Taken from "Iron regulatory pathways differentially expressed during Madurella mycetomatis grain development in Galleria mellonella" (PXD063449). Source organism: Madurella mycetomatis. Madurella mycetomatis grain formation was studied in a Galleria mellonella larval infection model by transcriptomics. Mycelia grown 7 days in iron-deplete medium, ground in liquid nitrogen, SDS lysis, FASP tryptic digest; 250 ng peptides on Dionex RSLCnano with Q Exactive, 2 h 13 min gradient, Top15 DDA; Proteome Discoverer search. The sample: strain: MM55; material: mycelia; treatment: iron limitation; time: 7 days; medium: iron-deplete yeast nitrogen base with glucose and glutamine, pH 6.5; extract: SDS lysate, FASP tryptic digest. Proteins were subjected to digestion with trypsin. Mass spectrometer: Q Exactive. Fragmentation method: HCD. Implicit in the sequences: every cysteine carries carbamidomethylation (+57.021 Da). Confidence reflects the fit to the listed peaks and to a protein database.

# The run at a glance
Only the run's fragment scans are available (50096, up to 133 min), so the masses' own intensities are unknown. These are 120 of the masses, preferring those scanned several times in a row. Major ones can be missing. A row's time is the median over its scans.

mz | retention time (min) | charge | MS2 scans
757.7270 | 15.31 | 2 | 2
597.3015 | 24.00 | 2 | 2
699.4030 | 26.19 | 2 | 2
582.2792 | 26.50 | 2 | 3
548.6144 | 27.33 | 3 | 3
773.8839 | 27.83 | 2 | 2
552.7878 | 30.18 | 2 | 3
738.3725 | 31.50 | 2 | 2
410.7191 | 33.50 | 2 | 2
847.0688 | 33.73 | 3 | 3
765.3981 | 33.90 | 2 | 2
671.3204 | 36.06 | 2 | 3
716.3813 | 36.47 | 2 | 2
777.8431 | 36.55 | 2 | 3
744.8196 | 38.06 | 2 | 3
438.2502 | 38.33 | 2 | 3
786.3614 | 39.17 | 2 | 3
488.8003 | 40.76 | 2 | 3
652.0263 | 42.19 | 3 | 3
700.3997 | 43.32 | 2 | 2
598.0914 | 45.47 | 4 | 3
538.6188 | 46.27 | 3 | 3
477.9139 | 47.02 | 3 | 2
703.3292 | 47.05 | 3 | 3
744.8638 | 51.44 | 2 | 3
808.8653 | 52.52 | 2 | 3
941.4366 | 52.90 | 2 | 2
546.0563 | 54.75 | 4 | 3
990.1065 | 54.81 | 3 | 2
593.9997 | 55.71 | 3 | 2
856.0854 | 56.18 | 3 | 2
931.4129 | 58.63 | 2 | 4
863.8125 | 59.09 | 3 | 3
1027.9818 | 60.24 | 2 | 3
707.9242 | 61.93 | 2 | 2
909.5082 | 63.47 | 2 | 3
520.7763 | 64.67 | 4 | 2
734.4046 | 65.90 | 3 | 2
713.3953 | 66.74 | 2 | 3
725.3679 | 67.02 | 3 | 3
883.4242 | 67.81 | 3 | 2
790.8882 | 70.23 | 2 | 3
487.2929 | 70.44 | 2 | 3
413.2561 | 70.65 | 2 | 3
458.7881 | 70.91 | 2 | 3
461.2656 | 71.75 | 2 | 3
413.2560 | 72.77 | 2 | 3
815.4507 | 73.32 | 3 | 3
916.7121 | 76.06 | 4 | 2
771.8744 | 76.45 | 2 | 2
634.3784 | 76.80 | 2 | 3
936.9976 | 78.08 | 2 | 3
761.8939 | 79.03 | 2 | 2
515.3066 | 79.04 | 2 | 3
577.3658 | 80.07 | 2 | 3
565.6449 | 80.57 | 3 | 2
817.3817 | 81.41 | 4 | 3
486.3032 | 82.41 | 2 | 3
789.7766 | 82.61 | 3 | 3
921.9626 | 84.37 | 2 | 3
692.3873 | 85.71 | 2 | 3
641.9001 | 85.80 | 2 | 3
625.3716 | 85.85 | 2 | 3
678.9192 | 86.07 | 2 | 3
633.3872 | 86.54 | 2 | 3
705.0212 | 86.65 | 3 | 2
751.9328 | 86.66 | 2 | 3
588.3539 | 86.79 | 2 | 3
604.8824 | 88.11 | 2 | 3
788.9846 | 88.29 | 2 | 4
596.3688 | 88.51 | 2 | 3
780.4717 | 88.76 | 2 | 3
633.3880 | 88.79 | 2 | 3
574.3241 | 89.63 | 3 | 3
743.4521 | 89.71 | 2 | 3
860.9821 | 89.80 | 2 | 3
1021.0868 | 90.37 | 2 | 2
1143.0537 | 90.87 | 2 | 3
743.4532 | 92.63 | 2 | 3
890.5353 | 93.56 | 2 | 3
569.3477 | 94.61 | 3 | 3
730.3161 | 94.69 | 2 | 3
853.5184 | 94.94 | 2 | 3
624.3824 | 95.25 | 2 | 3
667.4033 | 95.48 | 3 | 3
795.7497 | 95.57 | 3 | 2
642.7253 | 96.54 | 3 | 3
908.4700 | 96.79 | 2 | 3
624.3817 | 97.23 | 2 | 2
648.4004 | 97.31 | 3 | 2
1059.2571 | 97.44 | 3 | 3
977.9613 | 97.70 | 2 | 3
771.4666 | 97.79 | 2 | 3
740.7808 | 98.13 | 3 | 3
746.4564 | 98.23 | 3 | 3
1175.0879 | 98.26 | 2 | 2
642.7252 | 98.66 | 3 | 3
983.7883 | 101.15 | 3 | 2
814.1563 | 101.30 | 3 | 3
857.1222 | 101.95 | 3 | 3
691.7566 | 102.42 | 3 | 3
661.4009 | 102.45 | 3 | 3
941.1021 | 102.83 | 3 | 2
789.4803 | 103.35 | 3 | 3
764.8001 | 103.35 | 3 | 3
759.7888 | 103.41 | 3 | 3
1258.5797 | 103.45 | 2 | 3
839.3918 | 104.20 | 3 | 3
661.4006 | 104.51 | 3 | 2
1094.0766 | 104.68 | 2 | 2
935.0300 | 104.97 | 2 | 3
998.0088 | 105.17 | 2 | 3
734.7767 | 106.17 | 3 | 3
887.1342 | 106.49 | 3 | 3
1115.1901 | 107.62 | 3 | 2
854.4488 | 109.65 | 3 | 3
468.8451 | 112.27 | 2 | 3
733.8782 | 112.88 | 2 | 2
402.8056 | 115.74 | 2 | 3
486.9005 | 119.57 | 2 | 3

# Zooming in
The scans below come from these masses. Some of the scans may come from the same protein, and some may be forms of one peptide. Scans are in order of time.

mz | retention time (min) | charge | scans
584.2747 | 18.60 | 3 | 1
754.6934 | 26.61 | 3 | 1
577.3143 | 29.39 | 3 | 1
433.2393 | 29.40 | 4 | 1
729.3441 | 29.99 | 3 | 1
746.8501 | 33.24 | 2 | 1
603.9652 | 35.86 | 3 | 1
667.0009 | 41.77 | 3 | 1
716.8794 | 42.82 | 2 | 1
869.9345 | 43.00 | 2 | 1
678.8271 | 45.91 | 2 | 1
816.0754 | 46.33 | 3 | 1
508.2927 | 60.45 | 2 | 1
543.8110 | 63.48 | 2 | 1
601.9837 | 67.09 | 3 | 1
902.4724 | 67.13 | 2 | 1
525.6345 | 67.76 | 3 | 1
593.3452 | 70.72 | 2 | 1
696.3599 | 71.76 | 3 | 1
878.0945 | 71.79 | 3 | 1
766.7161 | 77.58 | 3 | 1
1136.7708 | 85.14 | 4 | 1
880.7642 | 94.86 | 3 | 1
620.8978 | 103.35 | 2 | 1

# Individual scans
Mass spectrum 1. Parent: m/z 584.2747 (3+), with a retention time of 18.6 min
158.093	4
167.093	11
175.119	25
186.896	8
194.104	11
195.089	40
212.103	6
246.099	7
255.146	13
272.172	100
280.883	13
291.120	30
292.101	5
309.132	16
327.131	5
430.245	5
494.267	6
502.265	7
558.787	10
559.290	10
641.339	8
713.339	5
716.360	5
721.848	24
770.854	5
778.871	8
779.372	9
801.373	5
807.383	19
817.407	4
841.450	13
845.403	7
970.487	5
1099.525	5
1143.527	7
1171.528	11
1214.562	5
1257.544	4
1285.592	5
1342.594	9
Peak identities: y1 +R at 175.119; y2 +P at 272.172; y4 +TE at 502.265; y8^2+ at 494.267; y9^2+ +E at 558.787; y12^2+ +PND at 721.848; y13^2+ +N at 778.871; y14^2+ +G at 807.383; b2 +HG at 195.089; b3 +N at 309.132; y1-NH3 at 158.093; y2-NH3 at 255.146; y5-NH3 at 641.339; y7-NH3 at 841.450; y10-NH3 at 1214.562; y12-NH3^2+ at 713.339; b3-H2O at 291.120; b3-NH3 at 292.101; a2 at 167.093; int. NP at 212.103; int. PND at 327.131; y9^2+ isotope at 559.290; y13^2+ isotope at 779.372
Suggested sequence: HGNPNDEESLRTEPR, 0.99

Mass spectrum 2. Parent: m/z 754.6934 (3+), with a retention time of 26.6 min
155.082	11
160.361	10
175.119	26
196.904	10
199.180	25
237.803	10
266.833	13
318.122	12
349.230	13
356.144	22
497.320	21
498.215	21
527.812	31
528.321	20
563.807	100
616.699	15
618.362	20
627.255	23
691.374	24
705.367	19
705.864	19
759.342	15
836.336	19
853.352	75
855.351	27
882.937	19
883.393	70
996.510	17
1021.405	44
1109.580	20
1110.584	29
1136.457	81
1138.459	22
Peak identities: y1 +R at 175.119; y3 +YC at 498.215; y4 +E at 627.255; y6 +PE at 853.352; y9 +PGE at 1136.457; b4 at 497.320; b10^2+ at 563.807; b13^2+ +PGE at 705.367; b16^2+ +PEE at 882.937; y2-NH3 at 318.122; y8-H2O at 1021.405; b10-NH3 at 1109.580; a2 at 199.180; int. PG at 155.082; int. EPE at 356.144; b13^2+ isotope at 705.864
Suggested sequence: ILNRPGGFRDPGEPEEYCR, 0.90

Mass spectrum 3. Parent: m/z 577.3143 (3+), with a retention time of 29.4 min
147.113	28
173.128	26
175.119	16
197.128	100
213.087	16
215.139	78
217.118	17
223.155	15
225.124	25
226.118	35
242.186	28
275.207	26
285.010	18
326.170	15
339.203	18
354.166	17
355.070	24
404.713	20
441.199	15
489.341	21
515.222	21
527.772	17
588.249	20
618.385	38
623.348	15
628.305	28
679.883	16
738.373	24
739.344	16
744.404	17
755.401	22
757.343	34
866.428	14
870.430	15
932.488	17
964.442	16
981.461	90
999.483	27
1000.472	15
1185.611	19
Peak identities: y1 +K at 147.113; y2 +K at 275.207; y4 +TL at 489.341; y5 +E at 618.385; y10^2+ at 623.348; y11^2+ +L at 679.883; y12^2+ +E at 744.404; b8 at 999.483; b2-H2O at 225.124; b3-H2O at 354.166; b6-H2O at 738.373; b7-H2O at 866.428; b8-H2O at 981.461; a2 at 215.139; int. LK at 242.186; int. RDQD at 515.222
Suggested sequence: ELELRDQDIETLKK, 0.99

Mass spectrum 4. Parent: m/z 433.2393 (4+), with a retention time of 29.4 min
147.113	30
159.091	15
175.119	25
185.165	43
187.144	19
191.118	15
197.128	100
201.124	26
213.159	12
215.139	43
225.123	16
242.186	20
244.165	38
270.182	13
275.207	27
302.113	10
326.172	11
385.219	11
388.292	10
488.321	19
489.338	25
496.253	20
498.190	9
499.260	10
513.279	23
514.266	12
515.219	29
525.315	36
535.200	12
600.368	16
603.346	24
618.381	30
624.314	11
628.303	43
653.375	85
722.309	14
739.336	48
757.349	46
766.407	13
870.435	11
Same neutral mass as scan 3, at another charge and at about the same time. Shared peaks include that scan's y1, y2, y4 and y5.
Peak identities: y1 +K at 147.113; y2 +K at 275.207; y3 +L at 388.292; y4 +T at 489.338; y5 +E at 618.381; y5-H2O at 600.368; b2-H2O at 225.123; a2 at 215.139
Suggested sequence: ELELRDQDIETLKK, 0.90

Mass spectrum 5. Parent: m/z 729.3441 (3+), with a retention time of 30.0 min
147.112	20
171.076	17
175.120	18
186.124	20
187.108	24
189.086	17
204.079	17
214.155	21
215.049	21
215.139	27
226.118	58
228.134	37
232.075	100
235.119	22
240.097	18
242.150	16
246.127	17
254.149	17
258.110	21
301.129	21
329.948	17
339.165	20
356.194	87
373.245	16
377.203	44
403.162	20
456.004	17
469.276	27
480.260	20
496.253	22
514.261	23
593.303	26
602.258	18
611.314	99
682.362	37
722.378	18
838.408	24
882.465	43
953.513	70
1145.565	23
Peak identities: y1 +K at 147.112; y3 +TE at 377.203; y4 +H at 514.261; y5 +P at 611.314; y8 +SIA at 882.465; b2 +AC at 232.075; b5 +IEQ at 602.258; y4-H2O at 496.253; y5-H2O at 593.303; a2 at 204.079; int. PQ at 226.118; int. PH at 235.119; int. EQ-H2O at 240.097; int. EQ at 258.110; int. CIE at 403.162
Suggested sequence: ACIEQYENPQASIAPHTEK, 0.99

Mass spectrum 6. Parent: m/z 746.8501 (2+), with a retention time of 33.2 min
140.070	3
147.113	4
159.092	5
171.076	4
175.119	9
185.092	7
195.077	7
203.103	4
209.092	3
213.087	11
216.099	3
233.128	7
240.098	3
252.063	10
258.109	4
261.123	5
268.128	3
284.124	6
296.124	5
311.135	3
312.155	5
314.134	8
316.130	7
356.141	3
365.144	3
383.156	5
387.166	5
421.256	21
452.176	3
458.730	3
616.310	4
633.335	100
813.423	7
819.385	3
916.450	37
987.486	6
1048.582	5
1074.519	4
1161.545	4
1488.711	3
Peak identities: y1 +R at 175.119; y3 +VF at 421.256; y5 +PD at 633.335; y8 +PAD at 916.450; y8^2+ at 458.730; y9 +A at 987.486; y10 +S at 1074.519; y11 +S at 1161.545; y5-NH3 at 616.310; b2-H2O at 213.087; b3-H2O at 314.134; a2 at 203.103; int. PAD at 284.124; int. PDV at 312.155
Suggested sequence: ETTSSAPADPDVFR, 0.99

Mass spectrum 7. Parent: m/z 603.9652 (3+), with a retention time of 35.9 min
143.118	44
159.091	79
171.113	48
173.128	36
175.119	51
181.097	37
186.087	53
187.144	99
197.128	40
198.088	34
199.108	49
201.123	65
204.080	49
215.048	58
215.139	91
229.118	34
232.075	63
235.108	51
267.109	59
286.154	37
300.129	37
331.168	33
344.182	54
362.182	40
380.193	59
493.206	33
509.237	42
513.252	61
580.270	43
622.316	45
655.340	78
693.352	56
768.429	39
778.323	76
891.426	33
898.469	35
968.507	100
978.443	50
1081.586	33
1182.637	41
Peak identities: y5 at 655.340; y6 +I at 768.429; y8 +AE at 968.507; y9 +L at 1081.586; y10 +T at 1182.637; b2 +AC at 232.075; a2 at 204.080
Suggested sequence: ACGQNPTLAEIHELEK, 0.90

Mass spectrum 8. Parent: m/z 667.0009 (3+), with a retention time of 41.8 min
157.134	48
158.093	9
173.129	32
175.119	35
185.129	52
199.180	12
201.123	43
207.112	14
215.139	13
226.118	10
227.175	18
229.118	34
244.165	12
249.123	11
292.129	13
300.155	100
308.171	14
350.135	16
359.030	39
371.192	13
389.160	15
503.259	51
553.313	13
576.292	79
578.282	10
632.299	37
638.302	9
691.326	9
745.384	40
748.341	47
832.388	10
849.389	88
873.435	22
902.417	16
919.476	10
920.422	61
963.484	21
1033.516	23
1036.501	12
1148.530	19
Peak identities: y1 +R at 175.119; y5 at 503.259; y6 +E at 632.299; y7 +L at 745.384; y8 +Q at 873.435; y9 +Y at 1036.501; b3 +GLH at 308.171; b10 at 963.484; y1-NH3 at 158.093; b9-H2O at 832.388; int. PGA at 226.118; int. LEG at 300.155; int. QLE at 371.192
Suggested sequence: GLHPGASTELYQLEGAAER, 0.90

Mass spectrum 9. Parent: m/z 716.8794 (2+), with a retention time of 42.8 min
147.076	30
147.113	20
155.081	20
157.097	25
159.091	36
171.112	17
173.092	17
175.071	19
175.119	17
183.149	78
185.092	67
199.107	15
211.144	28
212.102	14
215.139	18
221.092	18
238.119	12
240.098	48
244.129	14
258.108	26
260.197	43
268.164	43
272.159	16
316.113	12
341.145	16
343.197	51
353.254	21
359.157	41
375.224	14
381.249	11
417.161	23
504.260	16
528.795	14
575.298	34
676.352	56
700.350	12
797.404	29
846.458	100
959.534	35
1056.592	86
Peak identities: y1 +K at 147.113; y2 +L at 260.197; y3 +D at 375.224; y4 +E at 504.260; y5 +A at 575.298; y6 +T at 676.352; y8 +GI at 846.458; y9 +I at 959.534; y10 +P at 1056.592; y10^2+ at 528.795; b2 +SS at 175.071; b3-H2O at 258.108; b4-H2O at 359.157; a2 at 147.076; int. TA-H2O at 155.081; int. IG at 171.112; int. TA at 173.092; int. PI-CO at 183.149; int. TP at 199.107; int. PI at 211.144; int. IT at 215.139; int. PIG at 268.164; int. GIT at 272.159; int. AED at 316.113; int. GITA at 343.197; int. PIGI at 381.249; int. TAED at 417.161
Suggested sequence: SSTTPIGITAEDLK, 0.99

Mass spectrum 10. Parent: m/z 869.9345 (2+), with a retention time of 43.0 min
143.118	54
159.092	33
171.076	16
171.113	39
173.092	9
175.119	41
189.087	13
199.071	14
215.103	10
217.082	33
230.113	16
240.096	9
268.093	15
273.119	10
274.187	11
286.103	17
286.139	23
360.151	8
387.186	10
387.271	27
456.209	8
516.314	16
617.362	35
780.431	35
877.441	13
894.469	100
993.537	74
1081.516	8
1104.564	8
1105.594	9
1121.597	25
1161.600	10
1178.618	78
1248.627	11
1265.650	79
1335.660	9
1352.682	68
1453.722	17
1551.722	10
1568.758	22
Peak identities: y1 +R at 175.119; y2 +V at 274.187; y3 +L at 387.271; y4 +E at 516.314; y5 +T at 617.362; y6 +Y at 780.431; y7 +N at 894.469; y8 +V at 993.537; y9 +Q at 1121.597; y10 +G at 1178.618; y11 +S at 1265.650; y12 +S at 1352.682; y13 +T at 1453.722; y14 +D at 1568.758; b2 +AV at 171.113; b3 +D at 286.139; b4 +T at 387.186; y7-NH3 at 877.441; y9-NH3 at 1104.564; y10-NH3 at 1161.600; y11-NH3 at 1248.627; y12-NH3 at 1335.660; y14-NH3 at 1551.722; b5-H2O at 456.209; a2 at 143.118; int. TS-H2O at 171.076; int. TS at 189.087; int. DT-H2O at 199.071; int. VD at 215.103; int. DT at 217.082; int. SGQ at 273.119; int. SSGQ at 360.151
Suggested sequence: AVDTSSGQVNYTELVR, 0.99

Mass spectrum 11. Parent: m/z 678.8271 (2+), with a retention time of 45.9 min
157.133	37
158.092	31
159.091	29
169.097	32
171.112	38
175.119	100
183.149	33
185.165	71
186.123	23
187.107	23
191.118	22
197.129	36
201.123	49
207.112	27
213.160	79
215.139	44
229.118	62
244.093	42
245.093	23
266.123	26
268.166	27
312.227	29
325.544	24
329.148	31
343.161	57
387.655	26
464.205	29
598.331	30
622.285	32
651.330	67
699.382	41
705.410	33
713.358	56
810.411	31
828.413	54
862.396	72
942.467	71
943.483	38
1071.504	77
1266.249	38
Peak identities: y1 +R at 175.119; y4 +YLF at 598.331; y5 +T at 699.382; y6 +E at 828.413; y7 +N at 942.467; y8 +E at 1071.504; y1-NH3 at 158.092; y6-H2O at 810.411; int. VEN at 343.161
Suggested sequence: ADVENETYLFR, 0.95

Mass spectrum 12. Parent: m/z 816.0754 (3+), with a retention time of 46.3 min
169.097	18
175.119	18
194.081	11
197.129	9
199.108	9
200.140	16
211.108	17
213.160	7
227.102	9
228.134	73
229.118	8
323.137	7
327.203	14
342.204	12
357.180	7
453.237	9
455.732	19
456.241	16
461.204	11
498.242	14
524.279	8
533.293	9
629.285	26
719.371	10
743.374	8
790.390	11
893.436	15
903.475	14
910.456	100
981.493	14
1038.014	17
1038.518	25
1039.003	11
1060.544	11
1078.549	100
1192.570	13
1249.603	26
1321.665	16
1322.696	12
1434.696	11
Peak identities: y1 +R at 175.119; y4 +GHE at 498.242; y5 +M at 629.285; y8 +PAI at 910.456; y8^2+ at 455.732; y9 +A at 981.493; y10 +P at 1078.549; y12 +GN at 1249.603; y14 +NA at 1434.696; b2 +VQ at 228.134; b3 +V at 327.203; b4 +E at 456.241; y8-NH3 at 893.436; y10-H2O at 1060.544; b2-NH3 at 211.108; a2 at 200.140; int. PA at 169.097; int. VE at 229.118; int. VEL at 342.204
Suggested sequence: VQVELAAATENAGNPAPAIMGHER, 0.99

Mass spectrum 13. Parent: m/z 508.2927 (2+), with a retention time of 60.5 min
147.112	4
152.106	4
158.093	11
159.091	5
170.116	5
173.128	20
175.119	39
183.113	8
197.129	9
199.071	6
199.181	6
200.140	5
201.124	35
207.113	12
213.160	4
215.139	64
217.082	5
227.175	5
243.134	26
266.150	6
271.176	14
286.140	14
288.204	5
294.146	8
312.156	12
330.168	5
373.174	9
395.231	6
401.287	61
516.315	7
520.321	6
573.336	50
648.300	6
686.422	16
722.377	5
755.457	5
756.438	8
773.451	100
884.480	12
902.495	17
Peak identities: y1 +R at 175.119; y2 +L at 288.204; y3 +L at 401.287; y4 +D at 516.315; y5 +G at 573.336; y6 +L at 686.422; y7 +S at 773.451; y8 +E at 902.495; b2 +LE at 243.134; b3 +S at 330.168; y1-NH3 at 158.093; y2-NH3 at 271.176; y8-H2O at 884.480; b3-H2O at 312.156; a2 at 215.139; int. SL-CO at 173.128; int. SL-H2O at 183.113; int. ES-H2O at 199.071; int. LL-CO at 199.181; int. SL at 201.124; int. ES at 217.082; int. LL at 227.175; int. LGD at 286.140; int. SLGD at 373.174
Suggested sequence: LESLGDLLR, 0.99

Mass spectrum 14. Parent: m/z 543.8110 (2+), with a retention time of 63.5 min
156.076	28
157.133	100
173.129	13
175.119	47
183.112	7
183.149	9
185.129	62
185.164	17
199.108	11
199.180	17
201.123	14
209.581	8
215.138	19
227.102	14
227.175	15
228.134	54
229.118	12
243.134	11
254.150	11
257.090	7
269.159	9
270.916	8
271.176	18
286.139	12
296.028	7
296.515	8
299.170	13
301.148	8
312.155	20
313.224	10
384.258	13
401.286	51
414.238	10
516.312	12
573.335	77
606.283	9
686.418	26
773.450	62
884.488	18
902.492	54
Against scan 13, this peptide measures about 71.04 Da heavier. The peaks in common include scan 13's y1, y3, y4, y5, y6, y7 and y8.
Peak identities: y1 +R at 175.119; y3 +LL at 401.286; y4 +D at 516.312; y5 +G at 573.335; y6 +L at 686.418; y7 +S at 773.450; y8 +E at 902.492; b2 +AL at 185.129; y2-NH3 at 271.176; y3-NH3 at 384.258; y8-H2O at 884.488; a2 at 157.133; int. SL-CO at 173.129; int. SL-H2O at 183.112; int. LL-CO at 199.180; int. SL at 201.123; int. LE-CO at 215.138; int. LL at 227.175; int. DL at 229.118; int. LE at 243.134; int. LGD at 286.139
Suggested sequence: ALESLGDLLR, 0.99

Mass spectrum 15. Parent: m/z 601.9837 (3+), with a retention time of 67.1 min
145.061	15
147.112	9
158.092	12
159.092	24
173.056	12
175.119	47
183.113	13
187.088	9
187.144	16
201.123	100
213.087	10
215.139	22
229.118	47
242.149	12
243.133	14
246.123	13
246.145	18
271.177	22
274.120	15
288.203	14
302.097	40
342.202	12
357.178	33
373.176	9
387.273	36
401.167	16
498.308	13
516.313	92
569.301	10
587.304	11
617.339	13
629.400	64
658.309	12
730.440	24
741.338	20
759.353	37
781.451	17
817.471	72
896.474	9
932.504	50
Peak identities: y1 +R at 175.119; y2 +L at 288.203; y3 +V at 387.273; y4 +E at 516.313; y5 +L at 629.400; y6 +T at 730.440; y7 +S at 817.471; y8 +D at 932.504; b2 +N[Deamidated]G at 173.056; b3 +E at 302.097; b4 +V at 401.167; b6 +KE at 658.309; b7 +T at 759.353; y1-NH3 at 158.092; y2-NH3 at 271.177; y4-H2O at 498.308; b7-H2O at 741.338; a2 at 145.061; int. TI-CO at 187.144; int. EV-CO at 201.123; int. TI at 215.139; int. EV at 229.118; int. LE at 243.133; int. LEV at 342.202
Suggested sequence: N[Deamidated]GEVKETIDSTLEVLR, 0.98

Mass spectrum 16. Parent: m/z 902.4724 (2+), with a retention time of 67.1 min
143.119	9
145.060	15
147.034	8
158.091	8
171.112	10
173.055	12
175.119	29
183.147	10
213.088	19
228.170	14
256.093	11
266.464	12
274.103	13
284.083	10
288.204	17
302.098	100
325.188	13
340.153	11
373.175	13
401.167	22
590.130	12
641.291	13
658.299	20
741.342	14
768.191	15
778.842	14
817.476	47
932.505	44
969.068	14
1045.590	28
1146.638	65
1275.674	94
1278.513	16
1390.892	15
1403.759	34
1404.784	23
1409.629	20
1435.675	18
The same neutral mass as scan 15, in a different charge state and at about the same time. The peaks in common include that scan's b2, b3, b4, b6, y1, y2, y7 and y8.
Peak identities: y1 +R at 175.119; y2 +L at 288.204; y7 at 817.476; y8 +D at 932.505; y9 +I at 1045.590; y10 +T at 1146.638; y11 +E at 1275.674; y12 +K at 1403.759; b2 +N[Deamidated]G at 173.055; b3 +E at 302.098; b4 +V at 401.167; b6 +KE at 658.299; y1-NH3 at 158.091; b7-H2O at 741.342; a2 at 145.060; a3 at 274.103; int. VK at 228.170
Suggested sequence: N[Deamidated]GEVKETIDSTLEVLR, 0.95

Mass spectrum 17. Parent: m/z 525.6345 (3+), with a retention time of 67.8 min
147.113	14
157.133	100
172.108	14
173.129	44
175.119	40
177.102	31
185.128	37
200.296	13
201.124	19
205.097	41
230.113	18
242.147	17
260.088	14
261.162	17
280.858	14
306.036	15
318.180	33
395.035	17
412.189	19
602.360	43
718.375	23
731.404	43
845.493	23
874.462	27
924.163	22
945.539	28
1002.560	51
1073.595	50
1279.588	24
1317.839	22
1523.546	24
Peak identities: y1 +K at 147.113; y5 at 602.360; y8 +TLE at 945.539; y9 +G at 1002.560; y10 +A at 1073.595; b2 +AL at 185.128; b3 +G at 242.147; b8 at 731.404; a2 at 157.133; int. GF-CO at 177.102; int. GF at 205.097; int. AGT at 230.113; int. LGF at 318.180
Suggested sequence: ALGFLAGTLEALDRK, 0.99

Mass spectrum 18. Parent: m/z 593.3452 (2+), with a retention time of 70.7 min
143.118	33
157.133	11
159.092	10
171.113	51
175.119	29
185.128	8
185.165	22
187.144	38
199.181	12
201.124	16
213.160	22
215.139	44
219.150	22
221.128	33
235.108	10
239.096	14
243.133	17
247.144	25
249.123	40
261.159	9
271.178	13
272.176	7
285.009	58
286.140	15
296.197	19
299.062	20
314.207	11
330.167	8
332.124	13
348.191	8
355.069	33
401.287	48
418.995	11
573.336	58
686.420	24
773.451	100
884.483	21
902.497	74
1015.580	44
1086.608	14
Compared with scan 14, the neutral mass is about 99.07 Da heavier. Shared peaks include scan 14's y1, y3, y5, y6, y7 and y8.
Peak identities: y1 +R at 175.119; y3 +LL at 401.287; y5 +GD at 573.336; y6 +L at 686.420; y7 +S at 773.451; y8 +E at 902.497; y9 +L at 1015.580; y10 +A at 1086.608; b2 +VA at 171.113; y2-NH3 at 271.178; y8-H2O at 884.483; a2 at 143.118; int. AL-CO at 157.133; int. AL at 185.128; int. SL at 201.124; int. LE-CO at 215.139; int. LE at 243.133; int. LGD at 286.140; int. LES at 330.167
Suggested sequence: VALESLGDLLR, 0.99

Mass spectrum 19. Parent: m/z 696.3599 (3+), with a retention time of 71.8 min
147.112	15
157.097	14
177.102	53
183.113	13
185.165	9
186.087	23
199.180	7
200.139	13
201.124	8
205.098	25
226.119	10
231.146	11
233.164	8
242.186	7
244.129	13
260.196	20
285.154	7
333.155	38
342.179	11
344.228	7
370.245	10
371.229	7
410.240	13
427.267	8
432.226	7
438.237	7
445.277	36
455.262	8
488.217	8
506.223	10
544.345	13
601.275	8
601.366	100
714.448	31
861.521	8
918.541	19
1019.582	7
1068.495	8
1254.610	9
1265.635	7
Peak identities: y1 +K at 147.112; y2 +L at 260.196; y4 +GQ at 445.277; y5 +V at 544.345; y6 +G at 601.366; y7 +I at 714.448; y8 +F at 861.521; y9 +G at 918.541; y10 +T at 1019.582; b2 +GF at 205.098; b3 +Q at 333.155; b4 +V at 432.226; b9 at 1068.495; y2-H2O at 242.186; y3-H2O at 370.245; y3-NH3 at 371.229; y4-H2O at 427.267; a2 at 177.102; int. GV at 157.097; int. GQ at 186.087; int. DK at 244.129; int. VGQ at 285.154; int. GVGQ at 342.179; int. FDKD at 506.223
Suggested sequence: GFQVFDKDMTGFIGVGQLK, 0.99

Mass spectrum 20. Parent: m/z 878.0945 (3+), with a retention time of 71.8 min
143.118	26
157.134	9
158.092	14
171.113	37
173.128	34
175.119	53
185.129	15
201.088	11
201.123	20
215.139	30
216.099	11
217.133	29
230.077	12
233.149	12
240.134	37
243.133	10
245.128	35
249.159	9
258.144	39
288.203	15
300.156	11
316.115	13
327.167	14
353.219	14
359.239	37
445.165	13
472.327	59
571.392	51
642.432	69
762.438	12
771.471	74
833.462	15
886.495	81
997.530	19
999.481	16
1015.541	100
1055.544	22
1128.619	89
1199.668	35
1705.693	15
Peak identities: y1 +R at 175.119; y2 +L at 288.203; y3 +A at 359.239; y4 +L at 472.327; y5 +V at 571.392; y6 +A at 642.432; y7 +E at 771.471; y8 +D at 886.495; y9 +E at 1015.541; y10 +L at 1128.619; y11 +A at 1199.668; b2 +GL at 171.113; b3 +S at 258.144; y1-NH3 at 158.092; y9-H2O at 997.530; b3-H2O at 240.134; b4-H2O at 353.219; a2 at 143.118; int. AL-CO at 157.134; int. LS-CO at 173.128; int. AL at 185.129; int. EA at 201.088; int. LS at 201.123; int. LE-CO at 215.139; int. NT at 216.099; int. ND at 230.077; int. LE at 243.133; int. EAV at 300.156; int. DEA at 316.115; int. DNNT at 445.165
Suggested sequence: GLSLSSNDNNTDNTALEDEAVLALR, 0.99

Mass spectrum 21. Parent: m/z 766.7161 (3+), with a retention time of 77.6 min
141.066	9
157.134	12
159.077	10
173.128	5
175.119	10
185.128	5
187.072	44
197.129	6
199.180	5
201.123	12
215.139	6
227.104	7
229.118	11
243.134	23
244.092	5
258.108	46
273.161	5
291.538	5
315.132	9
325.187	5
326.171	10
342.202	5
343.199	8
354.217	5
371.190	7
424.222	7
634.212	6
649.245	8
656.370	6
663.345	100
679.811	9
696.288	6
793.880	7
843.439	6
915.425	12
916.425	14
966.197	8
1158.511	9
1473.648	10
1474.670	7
Peak identities: y1 +R at 175.119; y5 at 663.345; y7 +HD at 915.425; y9 +QD at 1158.511; y11^2+ +SL at 679.811; y12 +D at 1473.648; y13^2+ +L at 793.880; b2 +GE at 187.072; b3 +A at 258.108; b4 +I at 371.190; a2 at 159.077; a4 at 343.199; int. AI-CO at 157.134; int. SL-CO at 173.128; int. AI at 185.128; int. SL at 201.123; int. IE-CO at 215.139; int. PE at 227.104; int. EV at 229.118; int. IE at 243.134; int. QD at 244.092; int. PEV at 326.171; int. IEV at 342.202; y7 isotope at 916.425
Suggested sequence: GEAIIEVLDSLQDHDPEVYR, 0.99

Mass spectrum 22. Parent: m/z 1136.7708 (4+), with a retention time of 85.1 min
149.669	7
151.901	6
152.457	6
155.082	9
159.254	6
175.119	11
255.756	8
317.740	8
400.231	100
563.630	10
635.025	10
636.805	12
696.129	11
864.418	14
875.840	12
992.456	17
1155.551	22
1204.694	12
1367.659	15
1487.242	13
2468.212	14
Peak identities: no assignments
Suggested sequence: no peptide assigned

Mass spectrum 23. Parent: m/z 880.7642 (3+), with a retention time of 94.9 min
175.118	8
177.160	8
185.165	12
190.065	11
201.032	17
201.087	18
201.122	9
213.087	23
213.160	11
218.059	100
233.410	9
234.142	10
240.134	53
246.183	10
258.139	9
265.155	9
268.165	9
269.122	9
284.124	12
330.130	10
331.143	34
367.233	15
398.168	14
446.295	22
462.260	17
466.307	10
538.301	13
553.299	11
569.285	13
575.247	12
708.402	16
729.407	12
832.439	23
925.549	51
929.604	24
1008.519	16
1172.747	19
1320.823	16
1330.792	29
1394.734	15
Peak identities: no assignments
Suggested sequence: unidentified

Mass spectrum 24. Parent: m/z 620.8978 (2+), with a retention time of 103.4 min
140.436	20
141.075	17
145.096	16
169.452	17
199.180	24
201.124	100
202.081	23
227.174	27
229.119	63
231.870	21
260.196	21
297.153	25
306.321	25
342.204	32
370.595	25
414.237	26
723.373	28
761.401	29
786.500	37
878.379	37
Peak identities: y2 +LK at 260.196; y7 at 786.500; b2 +DL at 229.119; b3 +I at 342.204; a2 at 201.124; int. LI-CO at 199.180; int. NS at 202.081; int. LI at 227.174; int. LNSV at 414.237
Suggested sequence: DLILLLNSVLK, 0.75

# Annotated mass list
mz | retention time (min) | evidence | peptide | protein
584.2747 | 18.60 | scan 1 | HGNPNDEESLRTEPR | MMS19 nucleotide excision repair protein (A0A175VRK3)
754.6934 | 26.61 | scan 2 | ILNRPGGFRDPGEPEEYCR | Calmodulin (A0A175W0K9)
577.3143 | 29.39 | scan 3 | ELELRDQDIETLKK | Endoplasmic reticulum transmembrane protein (A0A175W9J1)
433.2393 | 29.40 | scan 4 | ELELRDQDIETLKK | Endoplasmic reticulum transmembrane protein (A0A175W9J1)
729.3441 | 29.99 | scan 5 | ACIEQYENPQASIAPHTEK | MMS19 nucleotide excision repair protein (A0A175VRK3)
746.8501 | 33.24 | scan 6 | ETTSSAPADPDVFR | MMS19 nucleotide excision repair protein (A0A175VRK3)
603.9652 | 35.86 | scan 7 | ACGQNPTLAEIHELEK | Calmodulin (A0A175W0K9)
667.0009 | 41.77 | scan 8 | GLHPGASTELYQLEGAAER | MMS19 nucleotide excision repair protein (A0A175VRK3)
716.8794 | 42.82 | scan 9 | SSTTPIGITAEDLK | MMS19 nucleotide excision repair protein (A0A175VRK3)
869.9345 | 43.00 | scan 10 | AVDTSSGQVNYTELVR | Calmodulin (A0A175W0K9)
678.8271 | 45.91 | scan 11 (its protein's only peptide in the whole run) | ADVENETYLFR | Uncharacterized protein (A0A175VWY6) (rests on one peptide)
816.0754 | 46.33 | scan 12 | VQVELAAATENAGNPAPAIMGHER | Endoplasmic reticulum transmembrane protein (A0A175W9J1)
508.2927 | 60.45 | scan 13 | LESLGDLLR | Calmodulin (A0A175W0K9)
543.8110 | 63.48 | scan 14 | ALESLGDLLR | Calmodulin (A0A175W0K9)
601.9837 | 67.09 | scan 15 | N[Deamidated]GEVKETIDSTLEVLR | MMS19 nucleotide excision repair protein (A0A175VRK3)
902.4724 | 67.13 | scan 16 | N[Deamidated]GEVKETIDSTLEVLR | MMS19 nucleotide excision repair protein (A0A175VRK3)
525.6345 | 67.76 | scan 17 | ALGFLAGTLEALDRK | MMS19 nucleotide excision repair protein (A0A175VRK3)
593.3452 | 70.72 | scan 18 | VALESLGDLLR | Calmodulin (A0A175W0K9)
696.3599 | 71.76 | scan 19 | GFQVFDKDMTGFIGVGQLK | Calmodulin (A0A175W0K9)
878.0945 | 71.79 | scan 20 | GLSLSSNDNNTDNTALEDEAVLALR | MMS19 nucleotide excision repair protein (A0A175VRK3)
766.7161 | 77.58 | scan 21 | GEAIIEVLDSLQDHDPEVYR | MMS19 nucleotide excision repair protein (A0A175VRK3)
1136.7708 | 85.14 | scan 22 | no label | -
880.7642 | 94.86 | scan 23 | no label | -
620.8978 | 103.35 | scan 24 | DLILLLNSVLK (uncertain) | MMS19 nucleotide excision repair protein (A0A175VRK3), if the peptide is right

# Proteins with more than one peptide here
- Scans 1, 5, 6, 8, 9, 15, 16, 17, 20 and 21: 9 peptides of MMS19 nucleotide excision repair protein (MMYC01_209383, A0A175VRK3). These scans cover residues 101-115, 269-282, 327-345, 356-371, 476-490, 565-589, 746-765, 854-872 and 926-939 of its 1190 residues. Scan 24 may belong here too.
- Scans 2, 7, 10, 13, 14, 18 and 19: 7 peptides of Calmodulin (MMYC01_204940, A0A175W0K9). These scans cover residues 29-55, 69-106 and 127-142 of its 147 residues.
- Scans 3, 4 and 12: 2 peptides of Endoplasmic reticulum transmembrane protein (MMYC01_202908, A0A175W9J1). These scans cover residues 72-95 and 170-183 of its 212 residues.